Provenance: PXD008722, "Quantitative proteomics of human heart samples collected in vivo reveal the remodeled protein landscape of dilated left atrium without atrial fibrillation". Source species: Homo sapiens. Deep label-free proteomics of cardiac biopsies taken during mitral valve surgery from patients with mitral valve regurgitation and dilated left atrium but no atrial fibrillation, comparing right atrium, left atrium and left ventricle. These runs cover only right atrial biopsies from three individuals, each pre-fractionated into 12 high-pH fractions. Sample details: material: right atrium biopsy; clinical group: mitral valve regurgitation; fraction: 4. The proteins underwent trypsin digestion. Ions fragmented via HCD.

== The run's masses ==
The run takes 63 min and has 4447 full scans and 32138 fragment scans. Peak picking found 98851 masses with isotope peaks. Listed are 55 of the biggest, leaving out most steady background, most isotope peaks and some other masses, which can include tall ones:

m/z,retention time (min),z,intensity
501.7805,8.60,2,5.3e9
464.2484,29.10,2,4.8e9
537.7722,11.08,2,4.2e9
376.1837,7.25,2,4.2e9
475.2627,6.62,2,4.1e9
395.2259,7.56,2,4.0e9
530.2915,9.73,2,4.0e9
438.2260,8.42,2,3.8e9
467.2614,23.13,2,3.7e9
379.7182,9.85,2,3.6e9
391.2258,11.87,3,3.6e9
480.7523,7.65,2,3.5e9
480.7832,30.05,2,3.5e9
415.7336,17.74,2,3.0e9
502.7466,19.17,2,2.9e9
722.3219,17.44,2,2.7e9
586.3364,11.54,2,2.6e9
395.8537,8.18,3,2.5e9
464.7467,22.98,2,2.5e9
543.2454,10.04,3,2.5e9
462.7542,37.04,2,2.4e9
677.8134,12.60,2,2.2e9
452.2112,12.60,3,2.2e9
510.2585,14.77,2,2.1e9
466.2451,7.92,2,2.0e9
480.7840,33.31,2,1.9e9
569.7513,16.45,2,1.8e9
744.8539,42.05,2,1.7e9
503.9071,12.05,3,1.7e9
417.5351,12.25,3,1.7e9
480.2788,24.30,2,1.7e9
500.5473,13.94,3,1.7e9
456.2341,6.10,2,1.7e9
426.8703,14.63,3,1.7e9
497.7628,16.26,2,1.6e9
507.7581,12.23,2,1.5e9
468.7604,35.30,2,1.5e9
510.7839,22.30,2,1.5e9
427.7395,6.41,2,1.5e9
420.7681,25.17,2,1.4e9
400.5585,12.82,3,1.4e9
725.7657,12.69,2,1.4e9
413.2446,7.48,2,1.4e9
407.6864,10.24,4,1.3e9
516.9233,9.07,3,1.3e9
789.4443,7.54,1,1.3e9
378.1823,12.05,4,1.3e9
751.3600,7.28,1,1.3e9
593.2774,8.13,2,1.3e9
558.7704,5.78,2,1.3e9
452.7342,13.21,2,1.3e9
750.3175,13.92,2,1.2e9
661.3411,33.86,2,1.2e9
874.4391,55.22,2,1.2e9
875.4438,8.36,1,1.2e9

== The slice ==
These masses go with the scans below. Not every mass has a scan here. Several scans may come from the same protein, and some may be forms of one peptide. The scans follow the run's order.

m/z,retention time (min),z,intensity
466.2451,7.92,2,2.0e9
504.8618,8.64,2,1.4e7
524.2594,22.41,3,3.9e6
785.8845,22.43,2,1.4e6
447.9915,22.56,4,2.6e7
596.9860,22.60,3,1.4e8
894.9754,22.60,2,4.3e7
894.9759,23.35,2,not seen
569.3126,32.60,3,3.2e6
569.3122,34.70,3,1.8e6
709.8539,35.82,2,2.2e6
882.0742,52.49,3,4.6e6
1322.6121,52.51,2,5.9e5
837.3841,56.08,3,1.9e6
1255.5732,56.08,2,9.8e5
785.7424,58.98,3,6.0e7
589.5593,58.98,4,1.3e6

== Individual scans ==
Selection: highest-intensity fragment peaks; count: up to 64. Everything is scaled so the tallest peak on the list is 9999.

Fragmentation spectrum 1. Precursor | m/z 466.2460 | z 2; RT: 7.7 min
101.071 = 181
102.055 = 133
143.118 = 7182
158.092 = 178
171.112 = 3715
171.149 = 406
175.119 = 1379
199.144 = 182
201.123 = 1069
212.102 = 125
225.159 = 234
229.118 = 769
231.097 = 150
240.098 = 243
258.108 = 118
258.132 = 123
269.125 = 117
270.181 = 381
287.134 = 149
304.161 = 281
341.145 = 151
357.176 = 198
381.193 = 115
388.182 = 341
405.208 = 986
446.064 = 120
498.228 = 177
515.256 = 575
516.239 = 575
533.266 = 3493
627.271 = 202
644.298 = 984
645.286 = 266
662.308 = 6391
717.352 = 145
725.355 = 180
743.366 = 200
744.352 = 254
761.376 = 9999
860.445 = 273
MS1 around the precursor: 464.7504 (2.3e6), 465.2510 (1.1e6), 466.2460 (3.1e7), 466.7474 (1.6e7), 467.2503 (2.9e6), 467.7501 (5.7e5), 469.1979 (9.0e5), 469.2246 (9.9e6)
Interpreted peaks: 175.119 -> y1+ +R, 304.161 -> y2+ +E, 405.208 -> y3+ +T, 533.266 -> y4+ +Q, 662.308 -> y5+ +E, 761.376 -> y6+ +V, 381.193 -> y6++, 860.445 -> y7+ +V, 171.112 -> b2+ +AV, 270.181 -> b3+ +V, 158.092 -> y1-NH3+, 287.134 -> y2-NH3+, 388.182 -> y3-NH3+, 515.256 -> y4-H2O+, 516.239 -> y4-NH3+, 258.132 -> y4-H2O++, 644.298 -> y5-H2O+, 645.286 -> y5-NH3+, 743.366 -> y6-H2O+, 744.352 -> y6-NH3+, 143.118 -> a2+, 171.149 -> int VV-CO, 199.144 -> int VV, 201.123 -> int VE-CO, 229.118 -> int VE, 231.097 -> int TE, 240.098 -> int EQ-H2O, 258.108 -> int EQ, 357.176 -> int VEQ, 101.071 -> immonium Q, 102.055 -> immonium E
Candidates:
1) AVVEQTER	secure, 99%

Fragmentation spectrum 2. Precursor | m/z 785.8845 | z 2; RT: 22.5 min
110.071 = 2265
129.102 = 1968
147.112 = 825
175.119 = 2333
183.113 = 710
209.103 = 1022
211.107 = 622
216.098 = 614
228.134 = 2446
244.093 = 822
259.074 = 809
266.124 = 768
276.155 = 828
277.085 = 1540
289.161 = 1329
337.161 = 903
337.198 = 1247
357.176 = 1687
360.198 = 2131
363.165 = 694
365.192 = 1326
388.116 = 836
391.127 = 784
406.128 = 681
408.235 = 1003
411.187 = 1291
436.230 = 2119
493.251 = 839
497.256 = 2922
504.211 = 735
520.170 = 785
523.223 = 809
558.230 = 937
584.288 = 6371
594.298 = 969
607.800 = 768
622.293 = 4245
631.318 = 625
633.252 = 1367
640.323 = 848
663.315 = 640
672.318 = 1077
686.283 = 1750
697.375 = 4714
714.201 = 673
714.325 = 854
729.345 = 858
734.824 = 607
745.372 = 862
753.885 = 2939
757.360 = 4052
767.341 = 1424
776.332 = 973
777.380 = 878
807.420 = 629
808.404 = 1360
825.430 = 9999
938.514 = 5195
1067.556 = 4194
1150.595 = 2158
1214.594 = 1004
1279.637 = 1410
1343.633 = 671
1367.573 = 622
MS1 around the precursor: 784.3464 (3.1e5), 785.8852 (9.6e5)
Interpreted peaks: 175.119 -> y1+ +R, 289.161 -> y2+ +N, 360.198 -> y3+ +A, 497.256 -> y4+ +H, 584.288 -> y5+ +S, 697.375 -> y6+ +L, 825.430 -> y7+ +Q, 938.514 -> y8+ +I, 1067.556 -> y9+ +E, 1214.594 -> y10+ +M[+15.9949], 607.800 -> y10++, 1343.633 -> y11+ +E, 672.318 -> y11++, 729.345 -> y12++ +N, 228.134 -> b2+ +LN, 357.176 -> b3+ +E, 504.211 -> b4+ +M[+15.9949], 633.252 -> b5+ +E, 807.420 -> y7-H2O+, 808.404 -> y7-NH3+, 1150.595 -> y10-CH4SO+, 1279.637 -> y11-CH4SO+, 640.323 -> y11-CH4SO++, 663.315 -> y11-H2O++, 211.107 -> b2-NH3+, 753.885 -> precursor-CH4SO++, 209.103 -> int HA, 216.098 -> int NE-CO, 244.093 -> int NE, 259.074 -> int EM[+15.9949]-H2O, 277.085 -> int EM[+15.9949], 388.116 -> int EM[+15.9949]E-H2O, 391.127 -> int NEM[+15.9949], 406.128 -> int EM[+15.9949]E, 520.170 -> int NEM[+15.9949]E, 110.071 -> immonium H
Candidates:
1) LNEM[+15.9949]EIQLSHANR	secure, 99%

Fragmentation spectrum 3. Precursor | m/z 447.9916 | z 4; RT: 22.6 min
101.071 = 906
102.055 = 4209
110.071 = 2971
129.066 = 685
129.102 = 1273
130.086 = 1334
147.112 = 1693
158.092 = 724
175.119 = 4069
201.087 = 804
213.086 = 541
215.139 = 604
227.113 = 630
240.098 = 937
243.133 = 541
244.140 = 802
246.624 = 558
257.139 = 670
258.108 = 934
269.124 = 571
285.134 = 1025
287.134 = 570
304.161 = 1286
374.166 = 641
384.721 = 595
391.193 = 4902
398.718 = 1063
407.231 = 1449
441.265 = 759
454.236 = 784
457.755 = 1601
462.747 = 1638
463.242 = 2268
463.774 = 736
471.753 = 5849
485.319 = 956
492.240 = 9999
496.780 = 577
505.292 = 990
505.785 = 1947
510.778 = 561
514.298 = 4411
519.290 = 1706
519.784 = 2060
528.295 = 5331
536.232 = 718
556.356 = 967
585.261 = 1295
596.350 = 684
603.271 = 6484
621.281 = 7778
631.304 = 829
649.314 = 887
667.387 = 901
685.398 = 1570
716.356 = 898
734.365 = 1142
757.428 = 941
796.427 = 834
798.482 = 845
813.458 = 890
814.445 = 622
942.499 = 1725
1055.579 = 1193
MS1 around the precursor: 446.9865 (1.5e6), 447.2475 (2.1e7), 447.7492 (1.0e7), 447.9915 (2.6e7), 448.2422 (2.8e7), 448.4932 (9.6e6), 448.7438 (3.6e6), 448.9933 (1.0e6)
Interpreted peaks: 175.119 -> y1+ +R, 304.161 -> y2+ +E, 391.193 -> y3+ +S, 492.240 -> y4+ +T, 246.624 -> y4++, 621.281 -> y5+ +E, 734.365 -> y6+ +I, 244.140 -> b2+ +SR, 485.319 -> b4+ +KL, 556.356 -> b5+ +A, 685.398 -> b6+ +E, 813.458 -> b7+ +Q, 407.231 -> b7++, 942.499 -> b8+ +E, 471.753 -> b8++, 1055.579 -> b9+ +L, 528.295 -> b9++, 158.092 -> y1-NH3+, 287.134 -> y2-NH3+, 374.166 -> y3-NH3+, 603.271 -> y5-H2O+, 716.356 -> y6-H2O+, 227.113 -> b2-NH3+, 667.387 -> b6-H2O+, 796.427 -> b7-NH3+, 398.718 -> b7-NH3++, 462.747 -> b8-H2O++, 463.242 -> b8-NH3++, 519.290 -> b9-H2O++, 519.784 -> b9-NH3++, 201.087 -> int AE, 215.139 -> int EL-CO, 240.098 -> int EQ-H2O, 243.133 -> int EL, 258.108 -> int EQ, 101.071 -> immonium Q, 102.055 -> immonium E
Candidates:
1) SRKLAEQELIETSER	secure, 99%

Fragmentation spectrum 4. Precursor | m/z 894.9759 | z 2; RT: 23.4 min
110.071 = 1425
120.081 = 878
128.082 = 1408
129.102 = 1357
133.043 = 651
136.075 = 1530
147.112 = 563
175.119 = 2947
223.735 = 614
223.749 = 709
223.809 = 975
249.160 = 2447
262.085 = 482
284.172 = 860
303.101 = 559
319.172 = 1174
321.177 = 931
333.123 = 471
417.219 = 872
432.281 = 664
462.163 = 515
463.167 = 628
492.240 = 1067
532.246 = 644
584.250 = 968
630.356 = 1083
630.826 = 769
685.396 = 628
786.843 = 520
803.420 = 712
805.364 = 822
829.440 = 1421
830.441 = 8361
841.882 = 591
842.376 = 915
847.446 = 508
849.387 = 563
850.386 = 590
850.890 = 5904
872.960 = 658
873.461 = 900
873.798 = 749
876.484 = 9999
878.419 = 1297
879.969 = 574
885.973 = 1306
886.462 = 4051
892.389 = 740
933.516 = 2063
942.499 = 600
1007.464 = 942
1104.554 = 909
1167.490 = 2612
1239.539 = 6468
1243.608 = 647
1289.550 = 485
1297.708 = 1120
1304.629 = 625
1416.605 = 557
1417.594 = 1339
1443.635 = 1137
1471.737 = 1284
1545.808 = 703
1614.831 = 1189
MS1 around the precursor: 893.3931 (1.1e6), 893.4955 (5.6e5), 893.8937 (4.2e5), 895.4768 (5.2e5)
Same neutral mass as scan 3, at another charge. The peaks in common include that scan's b6+, b8+, y1+ and y4+.
Interpreted peaks: 175.119 -> y1+ +R, 492.240 -> y4+ +TSE, 847.446 -> y7+ +LIE, 1104.554 -> y9+ +QE, 1304.629 -> y11+ +AE, 1545.808 -> y13+ +KL, 685.396 -> b6+, 942.499 -> b8+ +QE, 1297.708 -> b11+ +LIE, 1614.831 -> b14+ +TSE, 829.440 -> y7-H2O+, 885.973 -> precursor-H2O++, 886.462 -> precursor-NH3++
Candidates:
1) SRKLAEQELIETSER	probable, 90%

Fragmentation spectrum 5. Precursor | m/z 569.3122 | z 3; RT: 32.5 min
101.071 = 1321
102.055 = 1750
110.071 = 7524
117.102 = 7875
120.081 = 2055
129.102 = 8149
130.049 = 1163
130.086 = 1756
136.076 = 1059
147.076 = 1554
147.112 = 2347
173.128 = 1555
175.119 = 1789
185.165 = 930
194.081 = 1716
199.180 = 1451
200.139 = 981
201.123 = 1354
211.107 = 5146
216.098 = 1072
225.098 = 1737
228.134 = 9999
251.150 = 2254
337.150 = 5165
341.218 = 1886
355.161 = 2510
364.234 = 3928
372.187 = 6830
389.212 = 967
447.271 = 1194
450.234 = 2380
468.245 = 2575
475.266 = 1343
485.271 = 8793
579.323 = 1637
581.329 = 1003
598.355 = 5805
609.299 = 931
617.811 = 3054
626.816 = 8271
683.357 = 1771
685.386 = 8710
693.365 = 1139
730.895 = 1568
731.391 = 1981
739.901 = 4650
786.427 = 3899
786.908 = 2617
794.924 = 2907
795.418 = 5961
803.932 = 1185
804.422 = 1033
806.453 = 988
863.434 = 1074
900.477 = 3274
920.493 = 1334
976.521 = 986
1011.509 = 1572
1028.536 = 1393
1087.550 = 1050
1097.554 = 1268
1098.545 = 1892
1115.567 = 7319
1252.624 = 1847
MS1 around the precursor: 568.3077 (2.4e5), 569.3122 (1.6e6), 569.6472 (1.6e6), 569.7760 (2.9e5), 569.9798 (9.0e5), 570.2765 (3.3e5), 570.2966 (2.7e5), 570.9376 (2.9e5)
Interpreted peaks: 147.112 -> y1+ +K, 372.187 -> y3+ +N[-17.0265]Q, 485.271 -> y4+ +I, 598.355 -> y5+ +L, 685.386 -> y6+ +S, 786.427 -> y7+ +T, 900.477 -> y8+ +N, 1028.536 -> y9+ +Q, 1115.567 -> y10+ +S, 1252.624 -> y11+ +H, 626.816 -> y11++, 683.357 -> y12++ +L, 739.901 -> y13++ +L, 803.932 -> y14++ +Q, 228.134 -> b2+ +VQ, 341.218 -> b3+ +L, 806.453 -> b7+, 920.493 -> b8+ +N, 129.102 -> y1-H2O+, 130.086 -> y1-NH3+, 355.161 -> y3-NH3+, 468.245 -> y4-NH3+, 581.329 -> y5-NH3+, 1011.509 -> y9-NH3+, 1097.554 -> y10-H2O+, 1098.545 -> y10-NH3+, 617.811 -> y11-H2O++, 730.895 -> y13-H2O++, 731.391 -> y13-NH3++, 794.924 -> y14-H2O++, 795.418 -> y14-NH3++, 211.107 -> b2-NH3+, 200.139 -> a2+, 173.128 -> int SL-CO, 201.123 -> int SL, 216.098 -> int SQ, 225.098 -> int HS, 251.150 -> int LH, 364.234 -> int LLH, 101.071 -> immonium Q, 110.071 -> immonium H
Candidates:
1) VQLLHSQNTSLIN[-17.0265]QK	uncertain, 50%
2) VQLLHSQNTSLINQ[-17.0265]K	outside chance, 20%

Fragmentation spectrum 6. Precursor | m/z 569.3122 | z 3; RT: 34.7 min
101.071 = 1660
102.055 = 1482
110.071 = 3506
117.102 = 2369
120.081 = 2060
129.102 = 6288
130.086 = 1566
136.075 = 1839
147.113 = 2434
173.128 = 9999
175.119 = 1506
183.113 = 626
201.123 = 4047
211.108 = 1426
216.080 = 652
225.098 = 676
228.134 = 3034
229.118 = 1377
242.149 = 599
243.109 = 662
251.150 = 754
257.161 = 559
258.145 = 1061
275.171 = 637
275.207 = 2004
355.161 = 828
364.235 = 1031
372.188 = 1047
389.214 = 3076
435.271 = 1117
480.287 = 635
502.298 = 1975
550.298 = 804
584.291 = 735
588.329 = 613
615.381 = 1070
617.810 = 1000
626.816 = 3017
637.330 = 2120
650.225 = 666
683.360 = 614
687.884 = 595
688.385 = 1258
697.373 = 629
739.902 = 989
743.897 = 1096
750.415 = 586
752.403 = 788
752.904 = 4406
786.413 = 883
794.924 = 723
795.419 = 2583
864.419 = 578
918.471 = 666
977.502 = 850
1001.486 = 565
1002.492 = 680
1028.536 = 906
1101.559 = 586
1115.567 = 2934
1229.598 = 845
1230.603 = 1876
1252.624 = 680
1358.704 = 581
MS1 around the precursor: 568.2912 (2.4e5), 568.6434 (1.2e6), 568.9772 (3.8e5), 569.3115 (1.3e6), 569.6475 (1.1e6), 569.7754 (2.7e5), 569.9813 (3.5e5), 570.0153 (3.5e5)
Interpreted peaks: 147.113 -> y1+ +K, 275.171 -> y2+ +Q, 389.214 -> y3+ +N, 502.298 -> y4+ +I, 615.381 -> y5+ +L, 1028.536 -> y9+, 1115.567 -> y10+ +S, 1252.624 -> y11+ +H, 626.816 -> y11++, 683.360 -> y12++ +L, 739.902 -> y13++ +L, 228.134 -> b2+ +VQ, 129.102 -> y1-H2O+, 130.086 -> y1-NH3+, 257.161 -> y2-H2O+, 258.145 -> y2-NH3+, 372.188 -> y3-NH3+, 617.810 -> y11-H2O++, 794.924 -> y14-H2O++, 795.419 -> y14-NH3++, 211.108 -> b2-NH3+, 364.235 -> int LLH, 101.071 -> immonium Q, 110.071 -> immonium H
Candidates:
1) VQLLHSQN[-17.0265]TSLINQK	uncertain, 50%
2) VQLLHSQ[-17.0265]NTSLINQK	outside chance, 20%

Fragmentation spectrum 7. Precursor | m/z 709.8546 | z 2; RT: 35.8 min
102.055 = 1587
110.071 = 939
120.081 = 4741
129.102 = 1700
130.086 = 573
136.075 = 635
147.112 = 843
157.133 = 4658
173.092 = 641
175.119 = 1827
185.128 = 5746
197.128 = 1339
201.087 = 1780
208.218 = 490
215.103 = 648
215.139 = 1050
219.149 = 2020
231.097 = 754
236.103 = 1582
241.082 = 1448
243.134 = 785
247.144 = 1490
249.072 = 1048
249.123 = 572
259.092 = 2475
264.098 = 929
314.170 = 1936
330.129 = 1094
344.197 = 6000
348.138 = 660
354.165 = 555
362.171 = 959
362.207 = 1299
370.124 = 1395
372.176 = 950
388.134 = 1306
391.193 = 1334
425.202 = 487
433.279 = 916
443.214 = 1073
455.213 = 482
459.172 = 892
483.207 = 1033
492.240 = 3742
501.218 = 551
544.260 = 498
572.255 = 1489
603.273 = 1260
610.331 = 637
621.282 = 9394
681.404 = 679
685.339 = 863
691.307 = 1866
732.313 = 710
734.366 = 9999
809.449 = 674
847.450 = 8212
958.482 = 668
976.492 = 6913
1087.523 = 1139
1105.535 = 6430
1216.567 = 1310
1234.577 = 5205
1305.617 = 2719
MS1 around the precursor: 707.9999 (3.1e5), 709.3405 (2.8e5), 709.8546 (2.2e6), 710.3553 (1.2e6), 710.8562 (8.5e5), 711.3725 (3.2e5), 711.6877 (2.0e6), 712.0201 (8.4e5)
Relative to scan 4, the neutral mass is about 370.24 Da lighter. Recurring here: that scan's y1+, y4+ and y7+. Moved by the same mass: scan 4's b8+ to 572.255 (b5+ here).
Interpreted peaks: 175.119 -> y1+ +R, 391.193 -> y3+ +SE, 492.240 -> y4+ +T, 621.282 -> y5+ +E, 734.366 -> y6+ +I, 847.450 -> y7+ +L, 976.492 -> y8+ +E, 1105.535 -> y9+ +Q[+0.9840], 1234.577 -> y10+ +E, 1305.617 -> y11+ +A, 185.128 -> b2+ +LA, 314.170 -> b3+ +E, 443.214 -> b4+ +Q[+0.9840], 572.255 -> b5+ +E, 685.339 -> b6+ +L, 603.273 -> y5-H2O+, 958.482 -> y8-H2O+, 1087.523 -> y9-H2O+, 544.260 -> y9-H2O++, 1216.567 -> y10-H2O+, 425.202 -> b4-H2O+, 157.133 -> a2+, 173.092 -> int AE-CO, 201.087 -> int AE, 215.139 -> int EL-CO, 231.097 -> int ET, 241.082 -> int EQ[+0.9840]-H2O, 243.134 -> int EL, 259.092 -> int EQ[+0.9840], 330.129 -> int AEQ[+0.9840], 354.165 -> int Q[+0.9840]EL-H2O, 370.124 -> int EQ[+0.9840]E-H2O, 372.176 -> int Q[+0.9840]EL, 388.134 -> int EQ[+0.9840]E, 459.172 -> int AEQ[+0.9840]E, 501.218 -> int EQ[+0.9840]EL, 102.055 -> immonium E
Candidates:
1) LAEQ[+0.9840]ELIETSER	secure, 99%

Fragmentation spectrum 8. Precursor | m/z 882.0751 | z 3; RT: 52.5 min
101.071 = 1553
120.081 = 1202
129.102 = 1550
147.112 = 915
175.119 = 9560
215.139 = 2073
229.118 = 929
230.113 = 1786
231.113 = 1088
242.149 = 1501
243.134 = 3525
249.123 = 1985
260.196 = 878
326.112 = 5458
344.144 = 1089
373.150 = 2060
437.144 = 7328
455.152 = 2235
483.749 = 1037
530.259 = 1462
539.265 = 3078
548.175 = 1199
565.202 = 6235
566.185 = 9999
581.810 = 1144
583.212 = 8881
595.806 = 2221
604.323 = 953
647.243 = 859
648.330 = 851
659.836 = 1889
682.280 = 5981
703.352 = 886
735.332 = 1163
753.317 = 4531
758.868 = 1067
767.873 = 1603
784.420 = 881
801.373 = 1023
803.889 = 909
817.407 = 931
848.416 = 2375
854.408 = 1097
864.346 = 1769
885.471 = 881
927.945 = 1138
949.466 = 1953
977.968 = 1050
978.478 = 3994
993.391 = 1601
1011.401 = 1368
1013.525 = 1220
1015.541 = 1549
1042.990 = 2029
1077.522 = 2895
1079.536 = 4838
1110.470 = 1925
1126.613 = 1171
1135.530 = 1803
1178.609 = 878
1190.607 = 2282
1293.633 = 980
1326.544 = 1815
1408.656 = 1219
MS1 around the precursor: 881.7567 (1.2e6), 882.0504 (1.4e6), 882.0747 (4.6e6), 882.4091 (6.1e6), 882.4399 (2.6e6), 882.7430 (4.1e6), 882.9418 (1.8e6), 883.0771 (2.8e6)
Interpreted peaks: 175.119 -> y1+ +R, 326.112 -> y2+ +C[+47.9847], 455.152 -> y3+ +E, 583.212 -> y4+ +Q, 682.280 -> y5+ +V, 753.317 -> y6+ +A, 1011.401 -> y8+ +EE, 1110.470 -> y9+ +V, 1326.544 -> y11+ +SE, 129.102 -> b2++ +KK, 735.332 -> b6+, 848.416 -> b7+ +L, 949.466 -> b8+ +T, 1077.522 -> b9+ +Q, 539.265 -> b9++, 1190.607 -> b10+ +L, 595.806 -> b10++, 659.836 -> b11++ +Q, 703.352 -> b12++ +S, 767.873 -> b13++ +E, 817.407 -> b14++ +V, 437.144 -> y3-H2O+, 565.202 -> y4-H2O+, 566.185 -> y4-NH3+, 864.346 -> y7-H2O+, 993.391 -> y8-H2O+, 784.420 -> b7-CH4SO+, 885.471 -> b8-CH4SO+, 1013.525 -> b9-CH4SO+, 530.259 -> b9-H2O++, 1126.613 -> b10-CH4SO+, 758.868 -> b13-H2O++, 215.139 -> int LT, 229.118 -> int DL, 230.113 -> int TQ, 242.149 -> int QL, 101.071 -> immonium Q
Candidates:
1) KKM[+15.9949]ESDLTQLQSEVEEAVQEC[+47.9847]R	probable, 90%

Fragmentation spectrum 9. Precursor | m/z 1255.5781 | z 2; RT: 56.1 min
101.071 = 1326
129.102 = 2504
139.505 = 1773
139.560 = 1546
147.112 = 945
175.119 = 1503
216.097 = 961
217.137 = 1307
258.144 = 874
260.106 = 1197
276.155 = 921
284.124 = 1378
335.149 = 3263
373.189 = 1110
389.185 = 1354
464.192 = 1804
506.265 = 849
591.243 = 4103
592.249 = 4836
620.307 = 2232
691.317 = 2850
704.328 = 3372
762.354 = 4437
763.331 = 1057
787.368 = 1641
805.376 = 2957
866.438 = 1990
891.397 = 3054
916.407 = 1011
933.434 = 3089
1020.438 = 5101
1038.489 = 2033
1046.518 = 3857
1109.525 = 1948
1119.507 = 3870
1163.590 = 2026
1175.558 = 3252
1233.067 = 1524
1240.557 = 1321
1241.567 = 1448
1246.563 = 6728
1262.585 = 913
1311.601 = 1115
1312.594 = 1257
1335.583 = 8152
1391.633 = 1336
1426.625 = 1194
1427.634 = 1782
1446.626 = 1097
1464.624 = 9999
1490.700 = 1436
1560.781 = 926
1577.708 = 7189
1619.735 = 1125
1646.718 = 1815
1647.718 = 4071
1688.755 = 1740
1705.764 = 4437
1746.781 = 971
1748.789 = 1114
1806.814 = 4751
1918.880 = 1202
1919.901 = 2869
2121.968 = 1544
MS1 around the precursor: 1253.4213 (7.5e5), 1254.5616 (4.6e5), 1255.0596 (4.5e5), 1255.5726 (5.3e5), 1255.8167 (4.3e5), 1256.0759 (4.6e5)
Interpreted peaks: 175.119 -> y1+ +R, 335.149 -> y2+ +C[+57.0215], 464.192 -> y3+ +E, 592.249 -> y4+ +Q, 691.317 -> y5+ +V, 762.354 -> y6+ +A, 891.397 -> y7+ +E, 1020.438 -> y8+ +E, 1119.507 -> y9+ +V, 1335.583 -> y11+ +SE, 1464.624 -> y12+ +Q[+0.9840], 1577.708 -> y13+ +L, 1705.764 -> y14+ +Q, 1806.814 -> y15+ +T, 1919.901 -> y16+ +L, 2121.968 -> y18+ +SD, 389.185 -> b3+ +KME, 591.243 -> b5+ +SD, 704.328 -> b6+ +L, 805.376 -> b7+ +T, 933.434 -> b8+ +Q, 1046.518 -> b9+ +L, 1175.558 -> b10+ +Q[+0.9840], 1262.585 -> b11+ +S, 1391.633 -> b12+ +E, 1490.700 -> b13+ +V, 1619.735 -> b14+ +E, 1748.789 -> b15+ +E, 1918.880 -> b17+ +AV, 1446.626 -> y12-H2O+, 787.368 -> b7-H2O+, 916.407 -> b8-NH3+, 1246.563 -> precursor-H2O++, 101.071 -> immonium Q
Candidates:
1) KMESDLTQLQ[+0.9840]SEVEEAVQEC[+57.0215]R	secure, 99%

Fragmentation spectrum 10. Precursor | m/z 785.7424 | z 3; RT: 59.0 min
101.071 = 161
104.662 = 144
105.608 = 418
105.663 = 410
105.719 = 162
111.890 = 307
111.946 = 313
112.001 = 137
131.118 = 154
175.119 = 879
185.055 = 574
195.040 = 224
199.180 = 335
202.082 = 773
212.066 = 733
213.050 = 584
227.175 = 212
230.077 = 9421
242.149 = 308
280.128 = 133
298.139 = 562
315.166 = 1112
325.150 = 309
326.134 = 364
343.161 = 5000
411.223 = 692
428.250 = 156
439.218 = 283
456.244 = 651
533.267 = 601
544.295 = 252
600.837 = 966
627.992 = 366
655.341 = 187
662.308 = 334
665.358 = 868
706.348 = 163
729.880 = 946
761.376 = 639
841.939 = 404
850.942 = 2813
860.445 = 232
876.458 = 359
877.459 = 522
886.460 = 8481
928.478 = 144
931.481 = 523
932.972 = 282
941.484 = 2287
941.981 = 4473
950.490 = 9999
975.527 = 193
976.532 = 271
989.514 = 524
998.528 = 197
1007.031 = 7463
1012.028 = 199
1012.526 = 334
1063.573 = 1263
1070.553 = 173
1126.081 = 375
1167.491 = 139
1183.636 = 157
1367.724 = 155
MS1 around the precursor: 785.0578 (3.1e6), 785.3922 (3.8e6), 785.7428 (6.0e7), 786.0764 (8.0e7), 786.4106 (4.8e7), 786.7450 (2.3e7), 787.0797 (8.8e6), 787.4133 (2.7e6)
Relative to scan 1, the neutral mass is about 1423.73 Da heavier. The peaks in common include that scan's y1+, y4+, y5+, y6+ and y7+.
Interpreted peaks: 175.119 -> y1+ +R, 533.267 -> y4+ +QTE, 662.308 -> y5+ +E, 761.376 -> y6+ +V, 860.445 -> y7+ +V, 931.481 -> y8+ +A, 544.295 -> y9++ +R, 600.837 -> y10++ +L, 665.358 -> y11++ +E, 729.880 -> y12++ +E, 850.942 -> y14++ +EL, 886.460 -> y15++ +A, 950.490 -> y16++ +Q, 1007.031 -> y17++ +L, 1063.573 -> y18++ +L, 230.077 -> b2+ +NN[+0.9840], 343.161 -> b3+ +L, 456.244 -> b4+ +L, 655.341 -> b6+ +QA, 1070.553 -> y9-NH3+, 1183.636 -> y10-NH3+, 841.939 -> y14-H2O++, 877.459 -> y15-H2O++, 941.484 -> y16-H2O++, 941.981 -> y16-NH3++, 998.528 -> y17-NH3++, 212.066 -> b2-H2O+, 213.050 -> b2-NH3+, 325.150 -> b3-H2O+, 326.134 -> b3-NH3+, 439.218 -> b4-NH3+, 202.082 -> a2+, 315.166 -> a3+, 428.250 -> a4+, 199.180 -> int LL-CO, 227.175 -> int LL, 242.149 -> int LQ, 101.071 -> immonium Q
Candidates:
1) NN[+0.9840]LLQAELEELRAVVEQTER	favoured, 65%
2) N[+0.9840]NLLQAELEELRAVVEQTER	outside chance, 35%

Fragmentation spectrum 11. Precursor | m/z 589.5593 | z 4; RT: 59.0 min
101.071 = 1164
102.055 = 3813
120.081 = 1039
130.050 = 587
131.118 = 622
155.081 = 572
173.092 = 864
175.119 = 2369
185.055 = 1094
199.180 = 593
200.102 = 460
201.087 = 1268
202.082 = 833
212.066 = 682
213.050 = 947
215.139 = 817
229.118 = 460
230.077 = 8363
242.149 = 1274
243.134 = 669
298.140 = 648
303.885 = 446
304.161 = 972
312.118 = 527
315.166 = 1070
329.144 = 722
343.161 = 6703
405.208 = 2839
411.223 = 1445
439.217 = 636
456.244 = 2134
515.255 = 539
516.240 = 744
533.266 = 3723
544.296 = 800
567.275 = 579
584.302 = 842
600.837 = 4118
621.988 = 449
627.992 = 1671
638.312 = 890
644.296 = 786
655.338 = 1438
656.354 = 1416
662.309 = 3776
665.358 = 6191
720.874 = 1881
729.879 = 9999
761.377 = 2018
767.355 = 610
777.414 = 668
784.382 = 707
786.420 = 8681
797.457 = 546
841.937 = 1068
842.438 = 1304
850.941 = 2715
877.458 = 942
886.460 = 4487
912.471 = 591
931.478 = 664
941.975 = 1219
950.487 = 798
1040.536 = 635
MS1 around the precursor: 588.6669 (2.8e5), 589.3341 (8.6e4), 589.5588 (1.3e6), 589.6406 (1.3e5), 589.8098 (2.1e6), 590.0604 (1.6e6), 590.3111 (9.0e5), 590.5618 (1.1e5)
Against scan 1, the neutral mass is about 1423.73 Da heavier. Shared peaks include scan 1's y1+, y2+, y3+, y4+, y5+ and y6+.
Interpreted peaks: 175.119 -> y1+ +R, 304.161 -> y2+ +E, 405.208 -> y3+ +T, 533.266 -> y4+ +Q, 662.309 -> y5+ +E, 761.377 -> y6+ +V, 931.478 -> y8+ +AV, 544.296 -> y9++ +R, 600.837 -> y10++ +L, 665.358 -> y11++ +E, 729.879 -> y12++ +E, 786.420 -> y13++ +L, 850.941 -> y14++ +E, 886.460 -> y15++ +A, 950.487 -> y16++ +Q, 230.077 -> b2+ +NN[+0.9840], 343.161 -> b3+ +L, 456.244 -> b4+ +L, 584.302 -> b5+ +Q, 655.338 -> b6+ +A, 784.382 -> b7+ +E, 515.255 -> y4-H2O+, 516.240 -> y4-NH3+, 644.296 -> y5-H2O+, 842.438 -> y7-H2O+, 656.354 -> y11-H2O++, 720.874 -> y12-H2O++, 777.414 -> y13-H2O++, 841.937 -> y14-H2O++, 877.458 -> y15-H2O++, 941.975 -> y16-NH3++, 212.066 -> b2-H2O+, 213.050 -> b2-NH3+, 439.217 -> b4-NH3+, 567.275 -> b5-NH3+, 638.312 -> b6-NH3+, 767.355 -> b7-NH3+, 202.082 -> a2+, 315.166 -> a3+, 173.092 -> int AE-CO, 200.102 -> int QA, 201.087 -> int AE, 215.139 -> int EL-CO, 229.118 -> int N[+0.9840]L, 242.149 -> int LQ, 243.134 -> int EL, 329.144 -> int QAE, 101.071 -> immonium Q, 102.055 -> immonium E
Candidates:
1) NN[+0.9840]LLQAELEELRAVVEQTER	uncertain, 50%
2) N[+0.9840]NLLQAELEELRAVVEQTER	uncertain, 45%

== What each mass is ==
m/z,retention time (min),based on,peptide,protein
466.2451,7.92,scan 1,AVVEQTER,MYH6 (or a close relative)
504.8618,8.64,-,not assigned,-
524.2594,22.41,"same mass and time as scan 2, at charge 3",LNEM[+15.9949]EIQLSHANR,MYH6 (or a close relative)
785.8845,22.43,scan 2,LNEM[+15.9949]EIQLSHANR,MYH6 (or a close relative)
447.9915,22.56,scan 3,SRKLAEQELIETSER,MYH6 (or a close relative)
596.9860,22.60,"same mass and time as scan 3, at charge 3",SRKLAEQELIETSER,MYH6 (or a close relative)
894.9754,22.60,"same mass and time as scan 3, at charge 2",SRKLAEQELIETSER,MYH6 (or a close relative)
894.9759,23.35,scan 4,SRKLAEQELIETSER,MYH6 (or a close relative)
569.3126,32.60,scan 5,VQLLHSQNTSLIN[-17.0265]QK (uncertain),"MYH6 (or a close relative), if the peptide is right"
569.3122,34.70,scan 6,VQLLHSQN[-17.0265]TSLINQK (uncertain),"MYH6 (or a close relative), if the peptide is right"
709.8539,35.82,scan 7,LAEQ[+0.9840]ELIETSER,MYH6 (or a close relative)
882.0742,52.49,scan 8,KKM[+15.9949]ESDLTQLQSEVEEAVQEC[+47.9847]R,MYH6
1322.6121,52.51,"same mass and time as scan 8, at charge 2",KKM[+15.9949]ESDLTQLQSEVEEAVQEC[+47.9847]R,MYH6
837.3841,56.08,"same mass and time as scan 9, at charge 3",KMESDLTQLQ[+0.9840]SEVEEAVQEC[+57.0215]R,MYH6
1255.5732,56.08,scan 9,KMESDLTQLQ[+0.9840]SEVEEAVQEC[+57.0215]R,MYH6
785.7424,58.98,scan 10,NN[+0.9840]LLQAELEELRAVVEQTER (site uncertain),MYH6 (or a close relative)
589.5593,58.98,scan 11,NN[+0.9840]LLQAELEELRAVVEQTER (site uncertain),MYH6 (or a close relative)

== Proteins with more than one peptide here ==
- Scans 1, 2, 3, 4, 7, 8, 9, 10 and 11: 7 peptides of Myosin-6 (MYH6, P13533). These scans cover residues 1624-1636, 1680-1714 and 1730-1751 of its 1939 residues. 5 of the peptides could also come from a close relative. Scans 5 and 6 may belong here too.